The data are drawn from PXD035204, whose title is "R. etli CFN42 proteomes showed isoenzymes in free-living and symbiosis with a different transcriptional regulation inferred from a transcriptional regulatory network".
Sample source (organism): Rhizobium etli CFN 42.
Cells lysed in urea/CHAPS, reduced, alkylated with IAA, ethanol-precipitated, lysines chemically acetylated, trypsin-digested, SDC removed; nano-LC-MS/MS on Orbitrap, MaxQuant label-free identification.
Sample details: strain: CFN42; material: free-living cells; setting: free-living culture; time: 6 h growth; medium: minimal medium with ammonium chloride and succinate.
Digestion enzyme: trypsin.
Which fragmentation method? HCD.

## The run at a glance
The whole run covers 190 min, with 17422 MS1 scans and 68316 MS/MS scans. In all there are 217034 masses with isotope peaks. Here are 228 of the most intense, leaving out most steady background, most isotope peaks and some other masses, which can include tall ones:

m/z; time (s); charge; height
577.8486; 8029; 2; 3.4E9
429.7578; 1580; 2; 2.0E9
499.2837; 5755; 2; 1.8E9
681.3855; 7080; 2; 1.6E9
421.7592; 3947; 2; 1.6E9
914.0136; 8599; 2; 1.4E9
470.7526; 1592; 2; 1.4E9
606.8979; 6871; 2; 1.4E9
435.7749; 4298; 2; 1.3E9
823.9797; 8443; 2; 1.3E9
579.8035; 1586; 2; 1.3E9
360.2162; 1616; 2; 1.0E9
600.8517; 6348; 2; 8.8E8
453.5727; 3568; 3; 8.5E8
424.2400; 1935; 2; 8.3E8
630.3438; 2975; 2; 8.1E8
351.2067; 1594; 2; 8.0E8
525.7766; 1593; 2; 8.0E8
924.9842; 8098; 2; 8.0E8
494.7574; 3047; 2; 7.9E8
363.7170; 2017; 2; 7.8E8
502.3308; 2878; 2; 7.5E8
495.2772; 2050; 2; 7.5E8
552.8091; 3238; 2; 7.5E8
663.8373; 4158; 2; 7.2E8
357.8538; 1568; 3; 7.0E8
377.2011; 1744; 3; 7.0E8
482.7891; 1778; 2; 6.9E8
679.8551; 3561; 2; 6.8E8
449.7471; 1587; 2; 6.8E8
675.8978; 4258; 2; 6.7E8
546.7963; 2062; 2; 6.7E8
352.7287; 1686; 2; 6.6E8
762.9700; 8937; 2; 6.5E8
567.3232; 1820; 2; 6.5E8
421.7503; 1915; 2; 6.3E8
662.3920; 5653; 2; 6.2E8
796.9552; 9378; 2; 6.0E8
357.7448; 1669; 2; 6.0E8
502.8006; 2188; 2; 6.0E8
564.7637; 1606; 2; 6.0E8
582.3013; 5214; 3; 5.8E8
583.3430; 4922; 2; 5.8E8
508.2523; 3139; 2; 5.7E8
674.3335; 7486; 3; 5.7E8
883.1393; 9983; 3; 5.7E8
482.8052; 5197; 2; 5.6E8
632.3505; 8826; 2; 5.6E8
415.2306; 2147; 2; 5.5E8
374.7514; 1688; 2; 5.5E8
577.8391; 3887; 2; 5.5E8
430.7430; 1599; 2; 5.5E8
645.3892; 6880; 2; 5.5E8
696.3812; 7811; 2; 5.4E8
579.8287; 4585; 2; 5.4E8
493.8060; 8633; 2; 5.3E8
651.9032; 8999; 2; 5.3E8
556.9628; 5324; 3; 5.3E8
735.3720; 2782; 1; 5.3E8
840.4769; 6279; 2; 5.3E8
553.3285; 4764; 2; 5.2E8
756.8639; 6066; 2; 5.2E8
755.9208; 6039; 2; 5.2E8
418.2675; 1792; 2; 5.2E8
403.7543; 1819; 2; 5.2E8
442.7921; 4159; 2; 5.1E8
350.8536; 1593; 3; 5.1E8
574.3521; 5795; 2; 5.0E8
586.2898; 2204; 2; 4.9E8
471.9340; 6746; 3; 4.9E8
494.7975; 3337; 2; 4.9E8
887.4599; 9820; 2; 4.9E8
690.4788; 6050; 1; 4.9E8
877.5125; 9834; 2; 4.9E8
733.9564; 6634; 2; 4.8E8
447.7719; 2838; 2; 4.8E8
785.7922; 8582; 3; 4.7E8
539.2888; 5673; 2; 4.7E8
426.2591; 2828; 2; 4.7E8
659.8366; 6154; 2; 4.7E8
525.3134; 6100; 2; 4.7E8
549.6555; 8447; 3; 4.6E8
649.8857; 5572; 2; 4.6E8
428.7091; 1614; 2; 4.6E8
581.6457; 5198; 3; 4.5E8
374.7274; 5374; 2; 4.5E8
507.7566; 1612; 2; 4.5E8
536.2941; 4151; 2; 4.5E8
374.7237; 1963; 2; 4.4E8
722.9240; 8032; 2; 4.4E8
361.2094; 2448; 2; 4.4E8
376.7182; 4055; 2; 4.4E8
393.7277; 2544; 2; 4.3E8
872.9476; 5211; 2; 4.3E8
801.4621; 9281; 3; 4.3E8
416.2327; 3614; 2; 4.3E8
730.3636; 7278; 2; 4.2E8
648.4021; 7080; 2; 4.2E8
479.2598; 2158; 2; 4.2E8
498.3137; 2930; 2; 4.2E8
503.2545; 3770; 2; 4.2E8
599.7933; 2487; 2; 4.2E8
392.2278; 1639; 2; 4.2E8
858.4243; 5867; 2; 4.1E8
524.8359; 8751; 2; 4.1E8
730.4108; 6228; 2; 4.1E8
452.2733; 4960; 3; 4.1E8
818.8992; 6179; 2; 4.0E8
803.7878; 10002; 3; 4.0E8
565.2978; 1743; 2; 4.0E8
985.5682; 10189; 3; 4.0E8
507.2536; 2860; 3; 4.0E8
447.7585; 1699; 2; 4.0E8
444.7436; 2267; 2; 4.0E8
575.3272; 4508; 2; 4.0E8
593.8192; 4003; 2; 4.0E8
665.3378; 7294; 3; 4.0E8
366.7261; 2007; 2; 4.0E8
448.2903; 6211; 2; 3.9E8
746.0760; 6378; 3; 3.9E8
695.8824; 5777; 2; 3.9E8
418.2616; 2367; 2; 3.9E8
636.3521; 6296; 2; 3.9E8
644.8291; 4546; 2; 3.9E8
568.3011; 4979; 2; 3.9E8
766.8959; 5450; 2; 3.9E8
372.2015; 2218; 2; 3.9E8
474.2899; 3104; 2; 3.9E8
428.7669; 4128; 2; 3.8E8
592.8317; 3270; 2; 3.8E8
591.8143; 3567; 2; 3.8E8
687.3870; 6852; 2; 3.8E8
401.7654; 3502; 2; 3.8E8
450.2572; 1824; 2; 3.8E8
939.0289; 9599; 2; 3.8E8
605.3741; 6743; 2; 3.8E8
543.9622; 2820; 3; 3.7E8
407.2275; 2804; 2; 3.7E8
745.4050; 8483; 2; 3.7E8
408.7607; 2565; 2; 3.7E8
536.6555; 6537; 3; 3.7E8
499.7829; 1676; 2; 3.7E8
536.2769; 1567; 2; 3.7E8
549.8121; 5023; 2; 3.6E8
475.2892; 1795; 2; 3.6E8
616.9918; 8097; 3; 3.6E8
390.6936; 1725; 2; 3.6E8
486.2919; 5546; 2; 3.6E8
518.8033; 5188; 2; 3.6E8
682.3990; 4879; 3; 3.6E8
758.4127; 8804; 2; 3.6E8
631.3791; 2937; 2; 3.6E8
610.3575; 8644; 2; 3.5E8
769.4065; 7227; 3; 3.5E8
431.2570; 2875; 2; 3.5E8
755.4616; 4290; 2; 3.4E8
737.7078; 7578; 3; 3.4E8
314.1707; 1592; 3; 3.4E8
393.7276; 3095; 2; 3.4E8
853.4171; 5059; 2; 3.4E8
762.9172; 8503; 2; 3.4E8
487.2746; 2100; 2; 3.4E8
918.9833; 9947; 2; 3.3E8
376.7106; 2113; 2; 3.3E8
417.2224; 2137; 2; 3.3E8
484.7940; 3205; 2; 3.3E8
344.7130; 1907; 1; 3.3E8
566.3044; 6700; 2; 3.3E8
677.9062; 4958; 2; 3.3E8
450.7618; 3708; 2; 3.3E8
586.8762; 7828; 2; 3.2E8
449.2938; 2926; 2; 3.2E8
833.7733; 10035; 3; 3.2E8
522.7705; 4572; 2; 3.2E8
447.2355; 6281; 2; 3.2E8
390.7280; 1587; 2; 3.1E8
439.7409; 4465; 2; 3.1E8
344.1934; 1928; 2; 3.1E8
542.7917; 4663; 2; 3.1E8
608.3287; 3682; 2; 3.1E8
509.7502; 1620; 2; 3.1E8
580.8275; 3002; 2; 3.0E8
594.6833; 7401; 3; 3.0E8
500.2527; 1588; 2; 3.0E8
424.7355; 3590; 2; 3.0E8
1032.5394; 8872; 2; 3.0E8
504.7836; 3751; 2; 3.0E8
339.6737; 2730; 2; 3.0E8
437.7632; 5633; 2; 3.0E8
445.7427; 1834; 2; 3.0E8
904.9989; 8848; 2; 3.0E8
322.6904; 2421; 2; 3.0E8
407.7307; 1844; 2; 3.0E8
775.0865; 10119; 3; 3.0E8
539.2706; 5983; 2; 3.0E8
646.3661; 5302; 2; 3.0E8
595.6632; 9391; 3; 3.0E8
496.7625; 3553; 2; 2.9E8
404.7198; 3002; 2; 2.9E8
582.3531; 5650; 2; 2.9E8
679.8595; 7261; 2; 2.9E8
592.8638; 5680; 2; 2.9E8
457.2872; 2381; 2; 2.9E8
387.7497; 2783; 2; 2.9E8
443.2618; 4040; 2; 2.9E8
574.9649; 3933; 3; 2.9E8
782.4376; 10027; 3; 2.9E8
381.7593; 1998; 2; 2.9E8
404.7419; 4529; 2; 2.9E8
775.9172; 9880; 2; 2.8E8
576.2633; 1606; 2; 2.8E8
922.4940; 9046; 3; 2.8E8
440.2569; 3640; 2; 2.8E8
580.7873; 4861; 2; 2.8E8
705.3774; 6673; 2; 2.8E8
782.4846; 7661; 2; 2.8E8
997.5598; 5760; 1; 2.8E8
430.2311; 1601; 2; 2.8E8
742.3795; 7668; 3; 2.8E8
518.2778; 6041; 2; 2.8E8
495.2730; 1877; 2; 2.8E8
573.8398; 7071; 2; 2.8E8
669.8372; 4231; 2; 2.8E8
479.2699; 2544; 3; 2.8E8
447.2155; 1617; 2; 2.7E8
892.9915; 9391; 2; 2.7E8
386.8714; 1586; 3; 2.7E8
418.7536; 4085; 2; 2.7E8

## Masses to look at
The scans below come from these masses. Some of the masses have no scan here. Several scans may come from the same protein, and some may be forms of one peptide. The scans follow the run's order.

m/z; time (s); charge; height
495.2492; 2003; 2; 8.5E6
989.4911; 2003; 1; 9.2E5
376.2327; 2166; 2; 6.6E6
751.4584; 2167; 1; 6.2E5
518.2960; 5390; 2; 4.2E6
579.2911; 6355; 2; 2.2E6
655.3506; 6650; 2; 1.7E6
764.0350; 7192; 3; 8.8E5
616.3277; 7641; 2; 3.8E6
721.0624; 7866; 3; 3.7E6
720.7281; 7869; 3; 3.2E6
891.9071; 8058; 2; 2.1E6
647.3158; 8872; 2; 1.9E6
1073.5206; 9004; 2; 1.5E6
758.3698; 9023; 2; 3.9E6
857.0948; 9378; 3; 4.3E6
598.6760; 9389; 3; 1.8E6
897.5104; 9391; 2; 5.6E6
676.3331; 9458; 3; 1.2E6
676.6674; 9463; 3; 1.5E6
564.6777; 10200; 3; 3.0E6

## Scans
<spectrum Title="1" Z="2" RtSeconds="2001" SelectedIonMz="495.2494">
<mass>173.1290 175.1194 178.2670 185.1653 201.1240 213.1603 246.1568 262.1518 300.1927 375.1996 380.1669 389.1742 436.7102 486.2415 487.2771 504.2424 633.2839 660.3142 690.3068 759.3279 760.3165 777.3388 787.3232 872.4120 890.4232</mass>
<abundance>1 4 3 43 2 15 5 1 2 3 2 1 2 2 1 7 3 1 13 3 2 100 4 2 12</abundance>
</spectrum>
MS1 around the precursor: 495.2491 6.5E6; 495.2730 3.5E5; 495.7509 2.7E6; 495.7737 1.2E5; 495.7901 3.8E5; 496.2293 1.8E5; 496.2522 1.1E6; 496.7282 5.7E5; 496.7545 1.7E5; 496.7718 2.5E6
What each peak is: 175.1194 y1; 246.1568 y2; 375.1996 y3; 504.2424 y4; 633.2839 y5; 690.3068 y6; 777.3388 y7; 389.1742 y7++; 890.4232 y8; 213.1603 b2; 300.1927 b3; 759.3279 y7-H2O; 760.3165 y7-NH3; 380.1669 y7-H2O++; 872.4120 y8-H2O; 436.7102 y8-H2O++; 185.1653 a2; 486.2415 precursor-H2O++; 173.1290 internal LS-CO; 201.1240 internal LS
Putative peptide: VLSGEEEAR, probability 99%
From: exopolyphosphatase (ppx2, Q2KA41)

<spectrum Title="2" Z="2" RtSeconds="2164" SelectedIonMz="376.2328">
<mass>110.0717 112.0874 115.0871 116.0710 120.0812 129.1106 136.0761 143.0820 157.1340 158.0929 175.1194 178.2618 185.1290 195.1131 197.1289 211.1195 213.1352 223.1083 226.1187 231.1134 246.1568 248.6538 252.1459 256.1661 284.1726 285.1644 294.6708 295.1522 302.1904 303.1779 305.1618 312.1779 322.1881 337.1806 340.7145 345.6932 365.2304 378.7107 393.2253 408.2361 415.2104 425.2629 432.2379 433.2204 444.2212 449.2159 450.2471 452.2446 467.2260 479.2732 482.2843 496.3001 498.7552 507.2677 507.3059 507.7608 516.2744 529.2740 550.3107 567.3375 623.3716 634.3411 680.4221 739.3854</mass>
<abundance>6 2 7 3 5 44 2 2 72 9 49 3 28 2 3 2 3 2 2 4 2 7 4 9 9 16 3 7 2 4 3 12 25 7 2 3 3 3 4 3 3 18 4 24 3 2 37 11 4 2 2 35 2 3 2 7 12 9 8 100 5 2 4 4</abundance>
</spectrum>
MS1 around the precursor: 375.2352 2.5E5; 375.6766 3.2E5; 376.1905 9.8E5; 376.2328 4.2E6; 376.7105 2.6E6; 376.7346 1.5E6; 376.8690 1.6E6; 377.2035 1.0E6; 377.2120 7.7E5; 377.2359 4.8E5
What each peak is: 175.1194 y1; 312.1779 y2; 425.2629 y3; 496.3001 y4; 248.6538 y4++; 567.3375 y5; 284.1726 y5++; 680.4221 y6; 340.7145 y6++; 185.1290 b2; 256.1661 b3; 158.0929 y1-NH3; 295.1522 y2-NH3; 408.2361 y3-NH3; 479.2732 y4-NH3; 550.3107 y5-NH3; 157.1340 a2; 115.0871 internal AA-CO; 143.0820 internal AA; 322.1881 internal ALH; 393.2253 internal AALH; 110.0717 Imm-H; 112.0874 Imm-R-NH3
Putative peptide: ALAALHR, probability 95%
From: exopolyphosphatase (ppx2, Q2KA41)

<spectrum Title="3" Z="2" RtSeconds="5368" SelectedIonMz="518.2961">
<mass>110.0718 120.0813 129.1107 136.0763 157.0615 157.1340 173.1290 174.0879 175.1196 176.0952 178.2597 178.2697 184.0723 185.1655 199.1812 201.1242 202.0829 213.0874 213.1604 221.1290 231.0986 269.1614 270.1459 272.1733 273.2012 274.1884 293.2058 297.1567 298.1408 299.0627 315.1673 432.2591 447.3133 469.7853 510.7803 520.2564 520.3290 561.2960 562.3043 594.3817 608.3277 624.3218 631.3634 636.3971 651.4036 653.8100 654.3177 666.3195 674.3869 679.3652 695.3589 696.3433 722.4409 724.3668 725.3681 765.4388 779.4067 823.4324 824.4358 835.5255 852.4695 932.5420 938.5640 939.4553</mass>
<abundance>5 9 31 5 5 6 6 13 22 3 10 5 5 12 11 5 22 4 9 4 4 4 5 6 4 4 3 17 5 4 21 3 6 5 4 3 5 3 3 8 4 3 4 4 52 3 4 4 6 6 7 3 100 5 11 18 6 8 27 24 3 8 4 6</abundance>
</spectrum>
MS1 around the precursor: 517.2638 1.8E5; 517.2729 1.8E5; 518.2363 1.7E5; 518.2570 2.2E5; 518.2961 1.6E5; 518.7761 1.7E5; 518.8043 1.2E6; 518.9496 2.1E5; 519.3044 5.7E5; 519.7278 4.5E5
What each peak is: 175.1196 y1; 432.2591 y4; 561.2960 y5; 724.3668 y6; 823.4324 y7; 213.1604 b2; 185.1655 a2; 136.0763 Imm-Y
Putative peptide: LVVYEGLSR, probability 90%
From: exopolyphosphatase (ppx2, Q2KA41)

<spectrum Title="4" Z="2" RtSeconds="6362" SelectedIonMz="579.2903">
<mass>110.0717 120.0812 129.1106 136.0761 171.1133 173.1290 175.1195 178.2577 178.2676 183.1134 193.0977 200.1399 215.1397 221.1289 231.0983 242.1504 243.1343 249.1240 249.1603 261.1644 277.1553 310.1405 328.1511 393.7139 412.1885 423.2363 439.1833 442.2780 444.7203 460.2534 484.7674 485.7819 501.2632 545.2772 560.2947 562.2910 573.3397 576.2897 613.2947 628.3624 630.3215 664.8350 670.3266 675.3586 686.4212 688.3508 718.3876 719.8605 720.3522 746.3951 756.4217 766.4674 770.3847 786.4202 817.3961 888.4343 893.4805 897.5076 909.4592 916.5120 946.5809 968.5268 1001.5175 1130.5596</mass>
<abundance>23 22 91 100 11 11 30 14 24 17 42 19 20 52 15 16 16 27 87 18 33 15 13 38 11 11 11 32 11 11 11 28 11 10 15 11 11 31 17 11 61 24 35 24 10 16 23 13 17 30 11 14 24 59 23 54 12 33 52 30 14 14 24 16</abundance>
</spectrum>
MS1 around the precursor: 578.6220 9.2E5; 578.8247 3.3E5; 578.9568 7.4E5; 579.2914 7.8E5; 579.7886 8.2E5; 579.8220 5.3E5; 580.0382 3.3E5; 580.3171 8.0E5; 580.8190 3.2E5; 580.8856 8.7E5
What each peak is: 175.1195 y1; 576.2897 y5; 675.3586 y6; 746.3951 y7; 909.4592 y8; 249.1240 b2; 412.1885 b3; 501.2632 y4-H2O; 221.1289 a2; 120.0812 Imm-F; 136.0761 Imm-Y
Putative peptide: TFYAVGGTWR, probability 80% or something else, probability 20%
From: exopolyphosphatase (ppx2, Q2KA41), if the peptide is right
Another precursor seems to contribute: YLEPTEIAEQHFTR, 3+, precursor 578.62. Ions: 277.1553 b2; 423.2363 y3; 560.2947 y4; 688.3508 y5; 817.3961 y6; 888.4343 y7; 1001.5175 y8; 1130.5596 y9

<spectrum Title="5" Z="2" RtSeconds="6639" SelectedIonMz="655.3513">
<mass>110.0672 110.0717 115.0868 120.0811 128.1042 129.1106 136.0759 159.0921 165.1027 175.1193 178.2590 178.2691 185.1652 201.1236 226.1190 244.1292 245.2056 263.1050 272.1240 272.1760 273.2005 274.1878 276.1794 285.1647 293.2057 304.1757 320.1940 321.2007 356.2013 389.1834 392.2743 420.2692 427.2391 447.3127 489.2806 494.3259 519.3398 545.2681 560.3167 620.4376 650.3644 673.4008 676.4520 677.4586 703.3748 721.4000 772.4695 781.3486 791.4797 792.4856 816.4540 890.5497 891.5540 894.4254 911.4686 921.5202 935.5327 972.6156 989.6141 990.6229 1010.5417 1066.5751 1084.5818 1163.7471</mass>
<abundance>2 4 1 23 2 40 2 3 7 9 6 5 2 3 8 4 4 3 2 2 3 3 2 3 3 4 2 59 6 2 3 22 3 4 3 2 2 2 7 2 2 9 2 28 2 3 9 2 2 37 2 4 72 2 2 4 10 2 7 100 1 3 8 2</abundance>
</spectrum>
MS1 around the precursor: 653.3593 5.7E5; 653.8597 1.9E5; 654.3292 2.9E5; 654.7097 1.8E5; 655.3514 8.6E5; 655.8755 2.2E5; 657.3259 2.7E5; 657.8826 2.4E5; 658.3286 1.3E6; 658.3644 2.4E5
What each peak is: 175.1193 y1; 489.2806 y5; 560.3167 y6; 673.4008 y7; 772.4695 y8; 935.5327 y9; 1066.5751 y10; 244.1292 b3; 226.1190 b3-H2O; 115.0868 a2; 136.0759 Imm-Y
Putative peptide: AATMYVLATAAAR, probability 90%
From: exopolyphosphatase (ppx2, Q2KA41)

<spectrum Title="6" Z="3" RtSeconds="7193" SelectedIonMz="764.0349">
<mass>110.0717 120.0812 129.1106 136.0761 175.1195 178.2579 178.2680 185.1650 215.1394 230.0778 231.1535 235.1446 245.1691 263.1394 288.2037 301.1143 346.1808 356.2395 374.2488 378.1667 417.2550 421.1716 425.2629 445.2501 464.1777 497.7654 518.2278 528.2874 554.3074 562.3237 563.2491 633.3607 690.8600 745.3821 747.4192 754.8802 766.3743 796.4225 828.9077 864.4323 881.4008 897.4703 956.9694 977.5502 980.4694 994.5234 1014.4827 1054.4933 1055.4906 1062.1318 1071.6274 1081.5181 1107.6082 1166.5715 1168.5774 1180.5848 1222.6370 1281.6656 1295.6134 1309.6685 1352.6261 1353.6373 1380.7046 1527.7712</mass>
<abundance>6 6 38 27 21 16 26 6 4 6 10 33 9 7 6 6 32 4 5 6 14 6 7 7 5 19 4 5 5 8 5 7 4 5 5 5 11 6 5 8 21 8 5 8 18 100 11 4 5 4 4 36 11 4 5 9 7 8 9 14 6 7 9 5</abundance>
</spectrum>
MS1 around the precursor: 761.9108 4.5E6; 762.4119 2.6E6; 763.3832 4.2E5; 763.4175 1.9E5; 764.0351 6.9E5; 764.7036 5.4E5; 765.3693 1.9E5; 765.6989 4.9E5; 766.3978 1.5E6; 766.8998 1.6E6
What each peak is: 175.1195 y1; 288.2037 y2; 425.2629 y3; 562.3237 y4; 633.3607 y5; 796.4225 y6; 897.4703 y7; 994.5234 y8; 497.7654 y8++; 1107.6082 y9; 554.3074 y9++; 1222.6370 y10; 1309.6685 y11; 1380.7046 y12; 690.8600 y12++; 1527.7712 y13; 828.9077 y14++; 864.4323 y15++; 956.9694 y17++; 1014.4827 y18++; 263.1394 b2; 378.1667 b3; 563.2491 b5; 235.1446 a2; 230.0778 internal DN; 301.1143 internal DNA; 421.1716 internal FASD; 464.1777 internal YDNA; 110.0717 Imm-H; 120.0812 Imm-F; 136.0761 Imm-Y
Putative peptide: VYDNAAEFASDIPTYAHHLR, probability 99%
From: Choline sulfatase protein (betC, Q2K0W5)

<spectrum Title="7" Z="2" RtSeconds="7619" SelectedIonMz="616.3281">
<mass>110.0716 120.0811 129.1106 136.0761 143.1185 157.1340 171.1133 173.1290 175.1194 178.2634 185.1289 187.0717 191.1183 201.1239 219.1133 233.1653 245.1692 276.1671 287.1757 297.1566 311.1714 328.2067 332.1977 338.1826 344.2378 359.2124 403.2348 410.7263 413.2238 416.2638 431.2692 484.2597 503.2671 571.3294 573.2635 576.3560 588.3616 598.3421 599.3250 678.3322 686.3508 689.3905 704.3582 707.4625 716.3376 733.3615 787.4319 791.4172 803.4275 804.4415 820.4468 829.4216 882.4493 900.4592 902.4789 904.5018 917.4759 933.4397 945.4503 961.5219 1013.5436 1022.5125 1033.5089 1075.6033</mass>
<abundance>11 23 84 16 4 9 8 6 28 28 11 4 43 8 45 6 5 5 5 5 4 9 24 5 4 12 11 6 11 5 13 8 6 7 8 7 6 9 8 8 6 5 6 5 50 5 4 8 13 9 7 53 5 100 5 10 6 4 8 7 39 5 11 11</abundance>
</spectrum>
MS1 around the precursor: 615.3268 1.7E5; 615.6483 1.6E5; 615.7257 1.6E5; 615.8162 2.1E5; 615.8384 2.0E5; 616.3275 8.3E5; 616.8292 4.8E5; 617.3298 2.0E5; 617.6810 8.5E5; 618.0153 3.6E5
What each peak is: 175.1194 y1; 338.1826 y2; 716.3376 y5; 829.4216 y6; 900.4592 y7; 1013.5436 y8; 219.1133 b2; 332.1977 b3; 403.2348 b4; 882.4493 y7-H2O; 191.1183 a2; 157.1340 internal IA-CO; 185.1289 internal IA; 120.0811 Imm-F; 136.0761 Imm-Y
Putative peptide: AFIALTNYYR, probability 99%
From: exopolyphosphatase (ppx2, Q2KA41)

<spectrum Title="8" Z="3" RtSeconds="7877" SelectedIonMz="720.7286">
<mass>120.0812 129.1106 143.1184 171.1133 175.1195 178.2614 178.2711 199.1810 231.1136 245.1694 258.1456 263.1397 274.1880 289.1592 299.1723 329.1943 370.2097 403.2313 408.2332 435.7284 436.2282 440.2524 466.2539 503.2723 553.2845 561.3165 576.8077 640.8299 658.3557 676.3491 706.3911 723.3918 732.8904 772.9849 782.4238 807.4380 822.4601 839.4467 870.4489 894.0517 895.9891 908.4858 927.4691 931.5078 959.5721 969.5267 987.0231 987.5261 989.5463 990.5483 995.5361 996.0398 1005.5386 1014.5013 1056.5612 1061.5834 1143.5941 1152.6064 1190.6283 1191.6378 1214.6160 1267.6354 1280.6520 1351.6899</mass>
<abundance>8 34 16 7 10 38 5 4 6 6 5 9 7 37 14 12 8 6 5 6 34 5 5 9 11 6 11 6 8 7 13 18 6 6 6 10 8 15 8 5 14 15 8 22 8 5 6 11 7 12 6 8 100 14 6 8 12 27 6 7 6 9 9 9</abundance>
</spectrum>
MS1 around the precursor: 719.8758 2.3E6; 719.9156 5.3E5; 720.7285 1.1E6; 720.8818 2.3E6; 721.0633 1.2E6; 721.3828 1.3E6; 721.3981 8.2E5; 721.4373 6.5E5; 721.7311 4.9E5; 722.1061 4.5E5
What each peak is: 175.1195 y1; 329.1943 y3; 466.2539 y4; 553.2845 y5; 723.3918 y7; 822.4601 y8; 969.5267 y9; 1056.5612 y10; 1143.5941 y11; 1280.6520 y12; 640.8299 y12++; 1351.6899 y13; 676.3491 y13++; 732.8904 y14++; 782.4238 y15++; 839.4467 y16++; 895.9891 y17++; 931.5078 y18++; 995.5361 y19++; 171.1133 b2; 299.1723 b3; 370.2097 b4; 987.0231 y19-NH3++; 143.1184 a2; 258.1456 internal GIS; 120.0812 Imm-F; 987.5261 y19-NH3++ M+1; 996.0398 y19++ M+1
Putative peptide: GLQALNVIAHSSFVGISHPGR, probability 99%
From: exopolyphosphatase (ppx2, Q2KA41)

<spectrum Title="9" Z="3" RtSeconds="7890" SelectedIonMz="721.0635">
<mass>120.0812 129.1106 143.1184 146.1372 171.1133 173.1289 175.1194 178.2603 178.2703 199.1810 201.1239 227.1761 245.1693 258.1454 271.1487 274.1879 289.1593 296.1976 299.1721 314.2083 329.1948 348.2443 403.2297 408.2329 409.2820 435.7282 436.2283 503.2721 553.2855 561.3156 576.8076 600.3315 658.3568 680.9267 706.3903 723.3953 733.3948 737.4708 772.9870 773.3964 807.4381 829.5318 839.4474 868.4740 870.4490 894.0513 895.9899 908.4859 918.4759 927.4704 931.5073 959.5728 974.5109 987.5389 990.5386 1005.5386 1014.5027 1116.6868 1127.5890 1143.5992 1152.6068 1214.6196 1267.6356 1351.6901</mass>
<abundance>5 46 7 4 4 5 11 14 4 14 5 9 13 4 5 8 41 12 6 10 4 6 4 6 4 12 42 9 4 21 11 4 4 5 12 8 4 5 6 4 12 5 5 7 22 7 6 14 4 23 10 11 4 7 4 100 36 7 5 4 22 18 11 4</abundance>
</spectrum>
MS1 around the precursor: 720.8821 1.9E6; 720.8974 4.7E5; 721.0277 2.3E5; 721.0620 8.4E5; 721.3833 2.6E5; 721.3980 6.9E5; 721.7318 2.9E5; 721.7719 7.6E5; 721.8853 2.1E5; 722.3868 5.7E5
What each peak is: 175.1194 y1; 329.1948 y3; 553.2855 y5; 723.3953 y7; 1143.5992 y11; 1351.6901 y13; 839.4474 y16++; 895.9899 y17++; 931.5073 y18++; 171.1133 b2; 299.1721 b3; 143.1184 a2; 120.0812 Imm-F
Putative peptide: GLQALNVIAHSSFVGISHPGR with an M+1 precursor, probability 85% or something else, probability 15%
From: exopolyphosphatase (ppx2, Q2KA41)

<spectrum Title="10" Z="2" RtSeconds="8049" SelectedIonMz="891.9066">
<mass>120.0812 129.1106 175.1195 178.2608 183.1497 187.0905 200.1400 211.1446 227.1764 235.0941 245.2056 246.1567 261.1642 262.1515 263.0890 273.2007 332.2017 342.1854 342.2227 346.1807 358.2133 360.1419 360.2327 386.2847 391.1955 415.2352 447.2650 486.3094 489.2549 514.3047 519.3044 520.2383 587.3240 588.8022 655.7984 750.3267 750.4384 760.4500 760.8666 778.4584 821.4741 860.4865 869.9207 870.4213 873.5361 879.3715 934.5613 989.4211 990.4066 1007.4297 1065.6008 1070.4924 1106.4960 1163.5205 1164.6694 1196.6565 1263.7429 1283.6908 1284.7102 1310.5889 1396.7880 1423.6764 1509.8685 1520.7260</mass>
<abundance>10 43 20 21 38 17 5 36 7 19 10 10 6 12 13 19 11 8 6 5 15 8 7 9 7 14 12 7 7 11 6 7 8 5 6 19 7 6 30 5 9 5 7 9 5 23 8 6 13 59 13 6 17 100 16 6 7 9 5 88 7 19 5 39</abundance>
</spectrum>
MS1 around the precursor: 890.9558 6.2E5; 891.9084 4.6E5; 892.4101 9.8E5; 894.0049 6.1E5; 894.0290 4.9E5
What each peak is: 175.1195 y1; 262.1515 y2; 391.1955 y3; 520.2383 y4; 750.3267 y6; 879.3715 y7; 1007.4297 y8; 1106.4960 y9; 1163.5205 y10; 1310.5889 y11; 655.7984 y11++; 1423.6764 y12; 1520.7260 y13; 760.8666 y13++; 263.0890 b2; 360.1419 b3; 989.4211 y8-H2O; 990.4066 y8-NH3; 235.0941 a2; 183.1497 internal PL-CO; 211.1446 internal PL; 342.1854 internal MPL; 358.2133 internal PLF; 415.2352 internal PLFG; 489.2549 internal MPLF; 514.3047 internal PLFGV; 120.0812 Imm-F
Putative peptide: MMPLFGVQETEEESR, probability 99%
From: exopolyphosphatase (ppx2, Q2KA41)

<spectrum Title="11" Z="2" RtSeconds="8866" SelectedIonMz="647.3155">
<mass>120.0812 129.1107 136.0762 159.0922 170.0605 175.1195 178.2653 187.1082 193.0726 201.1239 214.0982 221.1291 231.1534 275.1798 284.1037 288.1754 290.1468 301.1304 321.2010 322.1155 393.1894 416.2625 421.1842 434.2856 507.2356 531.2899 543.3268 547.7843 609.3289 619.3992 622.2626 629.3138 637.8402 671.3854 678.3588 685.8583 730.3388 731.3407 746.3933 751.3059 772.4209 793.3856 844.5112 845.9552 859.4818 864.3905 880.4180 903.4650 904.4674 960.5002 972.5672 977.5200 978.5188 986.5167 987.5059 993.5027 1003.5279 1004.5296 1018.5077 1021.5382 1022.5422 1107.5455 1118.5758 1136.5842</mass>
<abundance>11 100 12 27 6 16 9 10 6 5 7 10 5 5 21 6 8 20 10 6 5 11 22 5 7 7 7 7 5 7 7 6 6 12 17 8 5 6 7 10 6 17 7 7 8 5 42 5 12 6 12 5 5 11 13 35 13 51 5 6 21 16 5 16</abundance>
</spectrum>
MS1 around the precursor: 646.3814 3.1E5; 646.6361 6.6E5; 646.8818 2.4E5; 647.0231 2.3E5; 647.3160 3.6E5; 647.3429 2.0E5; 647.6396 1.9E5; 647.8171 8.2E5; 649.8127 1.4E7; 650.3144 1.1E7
What each peak is: 175.1195 y1; 416.2625 y4; 531.2899 y5; 678.3588 y6; 793.3856 y7; 880.4180 y8; 993.5027 y9; 1107.5455 y10; 301.1304 b2; 284.1037 b2-NH3; 120.0812 Imm-F; 159.0922 Imm-W
Putative peptide: WNLSDFDAAVR, probability 99%
From: Choline sulfatase protein (betC, Q2K0W5)

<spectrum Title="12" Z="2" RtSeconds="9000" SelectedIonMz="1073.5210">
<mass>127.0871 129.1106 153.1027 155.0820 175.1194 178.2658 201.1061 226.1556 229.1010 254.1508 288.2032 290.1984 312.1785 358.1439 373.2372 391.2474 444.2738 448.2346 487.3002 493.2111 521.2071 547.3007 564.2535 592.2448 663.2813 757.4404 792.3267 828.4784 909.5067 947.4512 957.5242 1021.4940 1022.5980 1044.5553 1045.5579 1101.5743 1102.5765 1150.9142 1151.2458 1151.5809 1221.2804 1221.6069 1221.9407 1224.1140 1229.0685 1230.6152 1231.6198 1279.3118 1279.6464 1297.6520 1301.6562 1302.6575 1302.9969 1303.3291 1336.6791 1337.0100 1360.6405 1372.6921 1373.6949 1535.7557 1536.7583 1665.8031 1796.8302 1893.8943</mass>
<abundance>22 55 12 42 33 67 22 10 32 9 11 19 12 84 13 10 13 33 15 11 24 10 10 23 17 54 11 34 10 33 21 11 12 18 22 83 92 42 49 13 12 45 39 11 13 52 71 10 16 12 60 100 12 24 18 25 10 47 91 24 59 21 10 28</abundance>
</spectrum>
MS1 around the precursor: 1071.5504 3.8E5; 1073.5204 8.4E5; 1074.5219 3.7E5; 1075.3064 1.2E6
What each peak is: 175.1194 y1; 288.2032 y2; 448.2346 y3; 547.3007 y4; 757.4404 y6; 828.4784 y7; 957.5242 y8; 1044.5553 y9; 1101.5743 y10; 1230.6152 y11; 1301.6562 y12; 1372.6921 y13; 1535.7557 y14; 155.0820 b2; 254.1508 b3; 127.0871 a2; 226.1556 a3; 358.1439 internal PME; 521.2071 internal PMEY; 592.2448 internal PMEYA; 663.2813 internal PMEYAA; 1045.5579 y9 M+1; 1102.5765 y10 M+1; 1231.6198 y11 M+1
Putative peptide: GPVPMEYAAEGSEAPLVC[Carbamidomethyl]LR, probability 99%
From: Choline sulfatase protein (betC, Q2K0W5)

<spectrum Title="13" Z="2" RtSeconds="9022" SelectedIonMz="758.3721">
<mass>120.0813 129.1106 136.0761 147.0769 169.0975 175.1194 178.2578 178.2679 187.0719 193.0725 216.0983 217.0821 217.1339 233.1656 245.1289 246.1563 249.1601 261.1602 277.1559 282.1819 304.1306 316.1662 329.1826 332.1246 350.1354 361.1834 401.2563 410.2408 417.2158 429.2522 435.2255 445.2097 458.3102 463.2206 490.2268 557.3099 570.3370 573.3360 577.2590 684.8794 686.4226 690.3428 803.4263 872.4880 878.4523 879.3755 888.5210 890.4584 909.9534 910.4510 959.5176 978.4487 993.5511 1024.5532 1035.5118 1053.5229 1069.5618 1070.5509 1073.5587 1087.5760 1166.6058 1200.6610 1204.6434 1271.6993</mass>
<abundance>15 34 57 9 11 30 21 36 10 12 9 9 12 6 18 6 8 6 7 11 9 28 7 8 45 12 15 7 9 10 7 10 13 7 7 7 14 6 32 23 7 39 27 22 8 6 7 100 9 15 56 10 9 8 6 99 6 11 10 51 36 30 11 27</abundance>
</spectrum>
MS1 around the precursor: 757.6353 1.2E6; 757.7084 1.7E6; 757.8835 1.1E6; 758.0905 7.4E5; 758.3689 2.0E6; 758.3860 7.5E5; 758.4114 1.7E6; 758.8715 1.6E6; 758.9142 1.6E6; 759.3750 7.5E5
What each peak is: 175.1194 y1; 361.1834 y3; 490.2268 y4; 577.2590 y5; 690.3428 y6; 803.4263 y7; 890.4584 y8; 1053.5229 y9; 1166.6058 y10; 187.0719 b2; 350.1354 b3; 463.2206 b4; 1035.5118 y9-H2O; 332.1246 b3-H2O; 445.2097 b4-H2O; 435.2255 a4; 217.0821 internal SE; 249.1601 internal YL-CO; 277.1559 internal YL; 136.0761 Imm-Y
Putative peptide: EGYLYSLLSEGER, probability 99%
From: exopolyphosphatase (ppx2, Q2KA41)
Another precursor seems to contribute: FPALQSGEIDVLAR, 2+, precursor 758.41. Ions: 245.1289 b2; 246.1563 y2; 316.1662 b3; 429.2522 b4; 458.3102 y4; 557.3099 b5; 573.3360 y5; 686.4226 y6; 872.4880 y8; 959.5176 y9; 1087.5760 y10; 1200.6610 y11; 1271.6993 y12

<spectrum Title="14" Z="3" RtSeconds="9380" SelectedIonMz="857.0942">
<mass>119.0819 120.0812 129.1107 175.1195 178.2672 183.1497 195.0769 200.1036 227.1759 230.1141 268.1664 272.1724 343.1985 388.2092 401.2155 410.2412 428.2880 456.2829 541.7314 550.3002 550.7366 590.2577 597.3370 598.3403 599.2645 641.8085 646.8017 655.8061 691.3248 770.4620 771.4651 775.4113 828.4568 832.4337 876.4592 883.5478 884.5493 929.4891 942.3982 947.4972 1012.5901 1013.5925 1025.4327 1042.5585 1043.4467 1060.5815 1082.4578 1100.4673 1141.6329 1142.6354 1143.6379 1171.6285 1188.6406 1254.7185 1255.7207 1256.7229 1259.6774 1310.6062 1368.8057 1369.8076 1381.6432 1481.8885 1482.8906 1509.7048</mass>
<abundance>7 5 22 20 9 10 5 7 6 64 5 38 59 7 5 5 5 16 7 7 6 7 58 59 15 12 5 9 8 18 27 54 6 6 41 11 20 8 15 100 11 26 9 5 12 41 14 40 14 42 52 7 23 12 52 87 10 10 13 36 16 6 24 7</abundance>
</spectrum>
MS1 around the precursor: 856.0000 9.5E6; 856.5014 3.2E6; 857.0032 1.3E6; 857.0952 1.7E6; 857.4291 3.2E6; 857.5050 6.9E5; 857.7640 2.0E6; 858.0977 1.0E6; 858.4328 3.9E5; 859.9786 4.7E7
What each peak is: 175.1195 y1; 550.3002 y4; 775.4113 y6; 388.2092 y6++; 876.4592 y7; 947.4972 y8; 1060.5815 y9; 1188.6406 y10; 1259.6774 y11; 942.3982 b9; 1043.4467 b10; 1100.4673 b11; 550.7366 b11++; 599.2645 b12++; 1310.6062 b13; 655.8061 b13++; 1381.6432 b14; 691.3248 b14++; 1509.7048 b15; 929.4891 y8-H2O; 1025.4327 b10-H2O; 1082.4578 b11-H2O; 541.7314 b11-H2O++; 590.2577 b12-H2O++; 646.8017 b13-H2O++; 230.1141 internal GAT; 268.1664 internal GPL; 410.2412 internal PLAQ; 120.0812 Imm-F
Putative peptide: FEGLHDDGATGPLAQIATPQFIDR, probability 99%
From: exopolyphosphatase (ppx2, Q2KA41)

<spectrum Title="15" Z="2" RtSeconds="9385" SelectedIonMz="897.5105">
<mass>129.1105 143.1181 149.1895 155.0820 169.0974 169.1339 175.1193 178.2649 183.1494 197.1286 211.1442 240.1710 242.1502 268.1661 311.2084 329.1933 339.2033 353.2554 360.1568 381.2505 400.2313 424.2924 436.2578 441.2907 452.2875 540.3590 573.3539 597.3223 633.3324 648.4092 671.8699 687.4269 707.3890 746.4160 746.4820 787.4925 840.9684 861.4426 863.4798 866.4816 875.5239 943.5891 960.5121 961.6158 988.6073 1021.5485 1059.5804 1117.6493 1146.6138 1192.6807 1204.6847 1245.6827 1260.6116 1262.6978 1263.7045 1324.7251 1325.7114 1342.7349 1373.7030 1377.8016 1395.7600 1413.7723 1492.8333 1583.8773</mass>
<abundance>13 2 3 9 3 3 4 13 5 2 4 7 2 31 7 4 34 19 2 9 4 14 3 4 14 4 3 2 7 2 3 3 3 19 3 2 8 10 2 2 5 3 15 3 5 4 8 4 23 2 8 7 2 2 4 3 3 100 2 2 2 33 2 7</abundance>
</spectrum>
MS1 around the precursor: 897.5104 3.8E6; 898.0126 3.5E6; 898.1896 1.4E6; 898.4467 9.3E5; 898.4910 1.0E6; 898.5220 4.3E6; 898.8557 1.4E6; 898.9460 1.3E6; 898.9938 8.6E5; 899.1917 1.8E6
What each peak is: 175.1193 y1; 633.3324 y6; 746.4160 y7; 861.4426 y8; 960.5121 y9; 1059.5804 y10; 1146.6138 y11; 1245.6827 y12; 1342.7349 y13; 671.8699 y13++; 1413.7723 y14; 707.3890 y14++; 1583.8773 y16; 840.9684 y17++; 211.1442 b2; 268.1661 b3; 381.2505 b4; 452.2875 b5; 648.4092 b7; 1324.7251 y13-H2O; 1325.7114 y13-NH3; 1395.7600 y14-H2O; 183.1494 a2; 240.1710 a3; 353.2554 a4; 424.2924 a5; 155.0820 internal PG; 169.0974 internal AP; 169.1339 internal PV-CO; 197.1286 internal PV; 242.1502 internal GIA; 339.2033 internal PGIA; 436.2578 internal PGIAP; 597.3223 internal PVSVVD
Putative peptide: LPGIAPVSVVDIGSNSIR, probability 99%
From: exopolyphosphatase (ppx2, Q2KA41)

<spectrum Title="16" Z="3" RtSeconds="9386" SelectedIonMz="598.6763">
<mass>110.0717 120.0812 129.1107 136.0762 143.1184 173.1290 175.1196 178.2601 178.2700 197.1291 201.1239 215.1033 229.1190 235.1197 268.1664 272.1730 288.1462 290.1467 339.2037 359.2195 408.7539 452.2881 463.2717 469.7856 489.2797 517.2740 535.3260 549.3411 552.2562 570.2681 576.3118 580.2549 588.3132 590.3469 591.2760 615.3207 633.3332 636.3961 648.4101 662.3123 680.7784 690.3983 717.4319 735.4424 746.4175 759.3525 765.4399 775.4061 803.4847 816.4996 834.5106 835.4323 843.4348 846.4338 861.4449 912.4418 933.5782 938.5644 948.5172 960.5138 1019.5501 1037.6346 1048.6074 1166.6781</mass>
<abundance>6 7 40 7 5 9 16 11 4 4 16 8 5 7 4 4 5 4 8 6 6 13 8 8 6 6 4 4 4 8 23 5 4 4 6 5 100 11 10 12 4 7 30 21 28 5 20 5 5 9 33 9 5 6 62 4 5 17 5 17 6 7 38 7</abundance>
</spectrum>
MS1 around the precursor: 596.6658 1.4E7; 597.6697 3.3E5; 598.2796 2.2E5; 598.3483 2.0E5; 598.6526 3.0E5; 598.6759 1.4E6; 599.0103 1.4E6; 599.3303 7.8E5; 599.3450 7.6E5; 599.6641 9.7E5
The same neutral mass as scan 15, in a different charge state and at about the same time. The peaks in common include that scan's b3, b5, b7, y1, y6, y7, y8 and y9.
What each peak is: 175.1196 y1; 489.2797 y4; 576.3118 y5; 633.3332 y6; 746.4175 y7; 861.4449 y8; 960.5138 y9; 268.1664 b3; 452.2881 b5; 549.3411 b6; 648.4101 b7; 735.4424 b8; 834.5106 b9; 933.5782 b10; 1048.6074 b11; 615.3207 y6-H2O; 843.4348 y8-H2O; 717.4319 b8-H2O; 816.4996 b9-H2O; 173.1290 internal SI-CO; 197.1291 internal PV; 201.1239 internal SI; 215.1033 internal VD; 229.1190 internal DI; 339.2037 internal PGIA; 535.3260 internal PGIAPV
Putative peptide: LPGIAPVSVVDIGSNSIR, probability 98%
From: exopolyphosphatase (ppx2, Q2KA41)

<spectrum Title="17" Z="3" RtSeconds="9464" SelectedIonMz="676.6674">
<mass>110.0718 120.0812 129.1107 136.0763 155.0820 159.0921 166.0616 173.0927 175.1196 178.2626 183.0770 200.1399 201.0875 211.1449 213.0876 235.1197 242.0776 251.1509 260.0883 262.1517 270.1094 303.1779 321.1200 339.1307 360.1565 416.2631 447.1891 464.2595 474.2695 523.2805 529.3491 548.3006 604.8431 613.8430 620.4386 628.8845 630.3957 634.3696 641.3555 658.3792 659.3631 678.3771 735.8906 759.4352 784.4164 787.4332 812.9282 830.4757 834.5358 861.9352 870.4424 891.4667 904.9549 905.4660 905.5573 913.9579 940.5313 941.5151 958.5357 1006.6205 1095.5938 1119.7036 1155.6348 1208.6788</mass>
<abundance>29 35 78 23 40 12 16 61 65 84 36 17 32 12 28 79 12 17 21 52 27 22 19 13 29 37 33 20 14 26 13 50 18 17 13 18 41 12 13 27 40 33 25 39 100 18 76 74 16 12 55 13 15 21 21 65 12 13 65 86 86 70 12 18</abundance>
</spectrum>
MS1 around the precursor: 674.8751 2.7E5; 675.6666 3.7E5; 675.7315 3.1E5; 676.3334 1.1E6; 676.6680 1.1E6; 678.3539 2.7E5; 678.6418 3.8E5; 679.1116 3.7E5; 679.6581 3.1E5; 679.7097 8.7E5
What each peak is: 175.1196 y1; 303.1779 y2; 416.2631 y3; 529.3491 y4; 630.3957 y5; 759.4352 y6; 830.4757 y7; 958.5357 y8; 1095.5938 y9; 548.3006 y9++; 1208.6788 y10; 604.8431 y10++; 678.3771 y11++; 735.8906 y12++; 784.4164 y13++; 812.9282 y14++; 870.4424 y15++; 913.9579 y16++; 201.0875 b2; 940.5313 y8-H2O; 941.5151 y8-NH3; 861.9352 y15-NH3++; 904.9549 y16-H2O++; 183.0770 b2-H2O; 270.1094 b3-H2O; 173.0927 a2; 155.0820 internal GP; 213.0876 internal PD; 242.0776 internal SN[Deamidated]G-H2O; 251.1509 internal IH; 260.0883 internal SN[Deamidated]G; 360.1565 internal PDF; 110.0718 Imm-H; 120.0812 Imm-F
Putative peptide: EASN[Deamidated]GPDFIHQAETILQR with an M+1 precursor, probability 90%
From: exopolyphosphatase (ppx2, Q2KA41)

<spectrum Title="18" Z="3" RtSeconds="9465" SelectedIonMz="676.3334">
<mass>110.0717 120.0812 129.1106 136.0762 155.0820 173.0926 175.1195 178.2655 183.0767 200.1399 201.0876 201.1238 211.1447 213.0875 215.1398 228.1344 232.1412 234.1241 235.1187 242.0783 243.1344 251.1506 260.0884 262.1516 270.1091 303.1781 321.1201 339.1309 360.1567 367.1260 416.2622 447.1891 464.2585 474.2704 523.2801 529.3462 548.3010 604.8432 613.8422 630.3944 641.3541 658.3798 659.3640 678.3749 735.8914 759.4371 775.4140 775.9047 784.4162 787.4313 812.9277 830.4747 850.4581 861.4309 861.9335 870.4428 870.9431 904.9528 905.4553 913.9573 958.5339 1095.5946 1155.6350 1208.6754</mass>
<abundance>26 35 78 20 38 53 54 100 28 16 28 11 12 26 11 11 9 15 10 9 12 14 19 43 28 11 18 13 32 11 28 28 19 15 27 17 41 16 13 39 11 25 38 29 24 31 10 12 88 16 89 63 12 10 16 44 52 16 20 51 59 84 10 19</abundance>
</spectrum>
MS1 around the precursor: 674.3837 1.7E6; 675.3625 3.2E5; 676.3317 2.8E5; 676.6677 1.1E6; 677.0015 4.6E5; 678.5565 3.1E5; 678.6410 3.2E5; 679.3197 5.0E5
What each peak is: 175.1195 y1; 303.1781 y2; 416.2622 y3; 529.3462 y4; 630.3944 y5; 759.4371 y6; 830.4747 y7; 958.5339 y8; 1095.5946 y9; 548.3010 y9++; 1208.6754 y10; 604.8432 y10++; 678.3749 y11++; 735.8914 y12++; 784.4162 y13++; 812.9277 y14++; 870.4428 y15++; 913.9573 y16++; 201.0876 b2; 775.4140 y13-H2O++; 775.9047 y13-NH3++; 861.4309 y15-H2O++; 861.9335 y15-NH3++; 904.9528 y16-H2O++; 183.0767 b2-H2O; 270.1091 b3-H2O; 173.0926 a2; 155.0820 internal GP; 213.0875 internal PD; 215.1398 internal TI; 242.0783 internal SN[Deamidated]G-H2O; 251.1506 internal IH; 260.0884 internal SN[Deamidated]G; 360.1567 internal PDF; 110.0717 Imm-H; 120.0812 Imm-F; 870.9431 y15++ M+1; 905.4553 y16-H2O++ M+1
Putative peptide: EASN[Deamidated]GPDFIHQAETILQR, probability 99%
From: exopolyphosphatase (ppx2, Q2KA41)

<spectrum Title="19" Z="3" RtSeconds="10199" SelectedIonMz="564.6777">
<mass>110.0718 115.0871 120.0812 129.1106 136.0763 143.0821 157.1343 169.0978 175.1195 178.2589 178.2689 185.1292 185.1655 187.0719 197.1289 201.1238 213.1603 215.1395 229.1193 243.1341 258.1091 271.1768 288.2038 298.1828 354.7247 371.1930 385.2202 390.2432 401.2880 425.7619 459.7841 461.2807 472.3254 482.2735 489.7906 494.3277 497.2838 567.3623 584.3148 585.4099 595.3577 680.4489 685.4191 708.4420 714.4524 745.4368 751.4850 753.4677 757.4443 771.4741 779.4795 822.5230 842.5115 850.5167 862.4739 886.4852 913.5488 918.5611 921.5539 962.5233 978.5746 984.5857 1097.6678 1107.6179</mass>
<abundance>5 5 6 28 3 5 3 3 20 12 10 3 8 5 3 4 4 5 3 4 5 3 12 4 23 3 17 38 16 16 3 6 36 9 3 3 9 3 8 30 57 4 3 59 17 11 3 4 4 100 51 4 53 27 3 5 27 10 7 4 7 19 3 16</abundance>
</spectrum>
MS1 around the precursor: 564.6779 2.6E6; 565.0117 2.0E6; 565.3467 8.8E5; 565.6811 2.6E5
What each peak is: 175.1195 y1; 288.2038 y2; 401.2880 y3; 472.3254 y4; 585.4099 y5; 714.4524 y6; 771.4741 y7; 842.5115 y8; 913.5488 y9; 984.5857 y10; 1097.6678 y11; 385.2202 b3; 482.2735 b4; 595.3577 b5; 298.1828 b5++; 708.4420 b6; 354.7247 b6++; 779.4795 b7; 390.2432 b7++; 850.5167 b8; 425.7619 b8++; 921.5539 b9; 461.2807 b9++; 978.5746 b10; 489.7906 b10++; 1107.6179 b11; 271.1768 y2-NH3; 753.4677 y7-H2O; 567.3623 a5; 680.4489 a6; 751.4850 a7; 822.5230 a8; 115.0871 internal AA-CO; 143.0821 internal AA; 157.1343 internal LA-CO; 185.1292 internal LA; 187.0719 internal GE; 201.1238 internal LD-CO; 215.1395 internal EL-CO; 229.1193 internal LD; 243.1341 internal EL; 258.1091 internal AGE; 371.1930 internal AGEL
Putative peptide: RLDPLLAAAGELAILR, probability 99%
From: exopolyphosphatase (ppx2, Q2KA41)

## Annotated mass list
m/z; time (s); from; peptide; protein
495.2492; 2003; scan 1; VLSGEEEAR; ppx2
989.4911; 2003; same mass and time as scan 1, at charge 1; VLSGEEEAR; ppx2
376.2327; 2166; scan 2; ALAALHR; ppx2
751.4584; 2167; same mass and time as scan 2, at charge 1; ALAALHR; ppx2
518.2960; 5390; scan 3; LVVYEGLSR; ppx2
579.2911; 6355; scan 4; TFYAVGGTWR (uncertain); ppx2, if the peptide is right
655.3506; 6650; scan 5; AATMYVLATAAAR; ppx2
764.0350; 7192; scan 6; VYDNAAEFASDIPTYAHHLR; betC
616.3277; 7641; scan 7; AFIALTNYYR; ppx2
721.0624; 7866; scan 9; GLQALNVIAHSSFVGISHPGR with an M+1 precursor; ppx2
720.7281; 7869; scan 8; GLQALNVIAHSSFVGISHPGR; ppx2
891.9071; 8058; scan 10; MMPLFGVQETEEESR; ppx2
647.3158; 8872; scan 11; WNLSDFDAAVR; betC
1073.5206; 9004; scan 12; GPVPMEYAAEGSEAPLVC[Carbamidomethyl]LR; betC
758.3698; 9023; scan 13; EGYLYSLLSEGER; ppx2
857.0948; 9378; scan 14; FEGLHDDGATGPLAQIATPQFIDR; ppx2
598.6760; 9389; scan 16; LPGIAPVSVVDIGSNSIR; ppx2
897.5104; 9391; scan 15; LPGIAPVSVVDIGSNSIR; ppx2
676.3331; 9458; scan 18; EASN[Deamidated]GPDFIHQAETILQR; ppx2
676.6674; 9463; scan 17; EASN[Deamidated]GPDFIHQAETILQR with an M+1 precursor; ppx2
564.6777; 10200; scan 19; RLDPLLAAAGELAILR; ppx2

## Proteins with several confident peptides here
- Scans 1, 2, 3, 5, 7, 8, 9, 10, 13, 14, 15, 16, 17, 18 and 19: 12 peptides of exopolyphosphatase (ppx2, Q2KA41). These scans cover residues 10-36, 68-74, 84-114, 118-126, 299-327, 344-358 and 379-433 of its 506 residues. Scan 4 may belong here too.
- Scans 6, 11 and 12: 3 peptides of Choline sulfatase protein (betC, Q2K0W5). These scans cover residues 70-89, 372-391 and 441-451 of its 504 residues.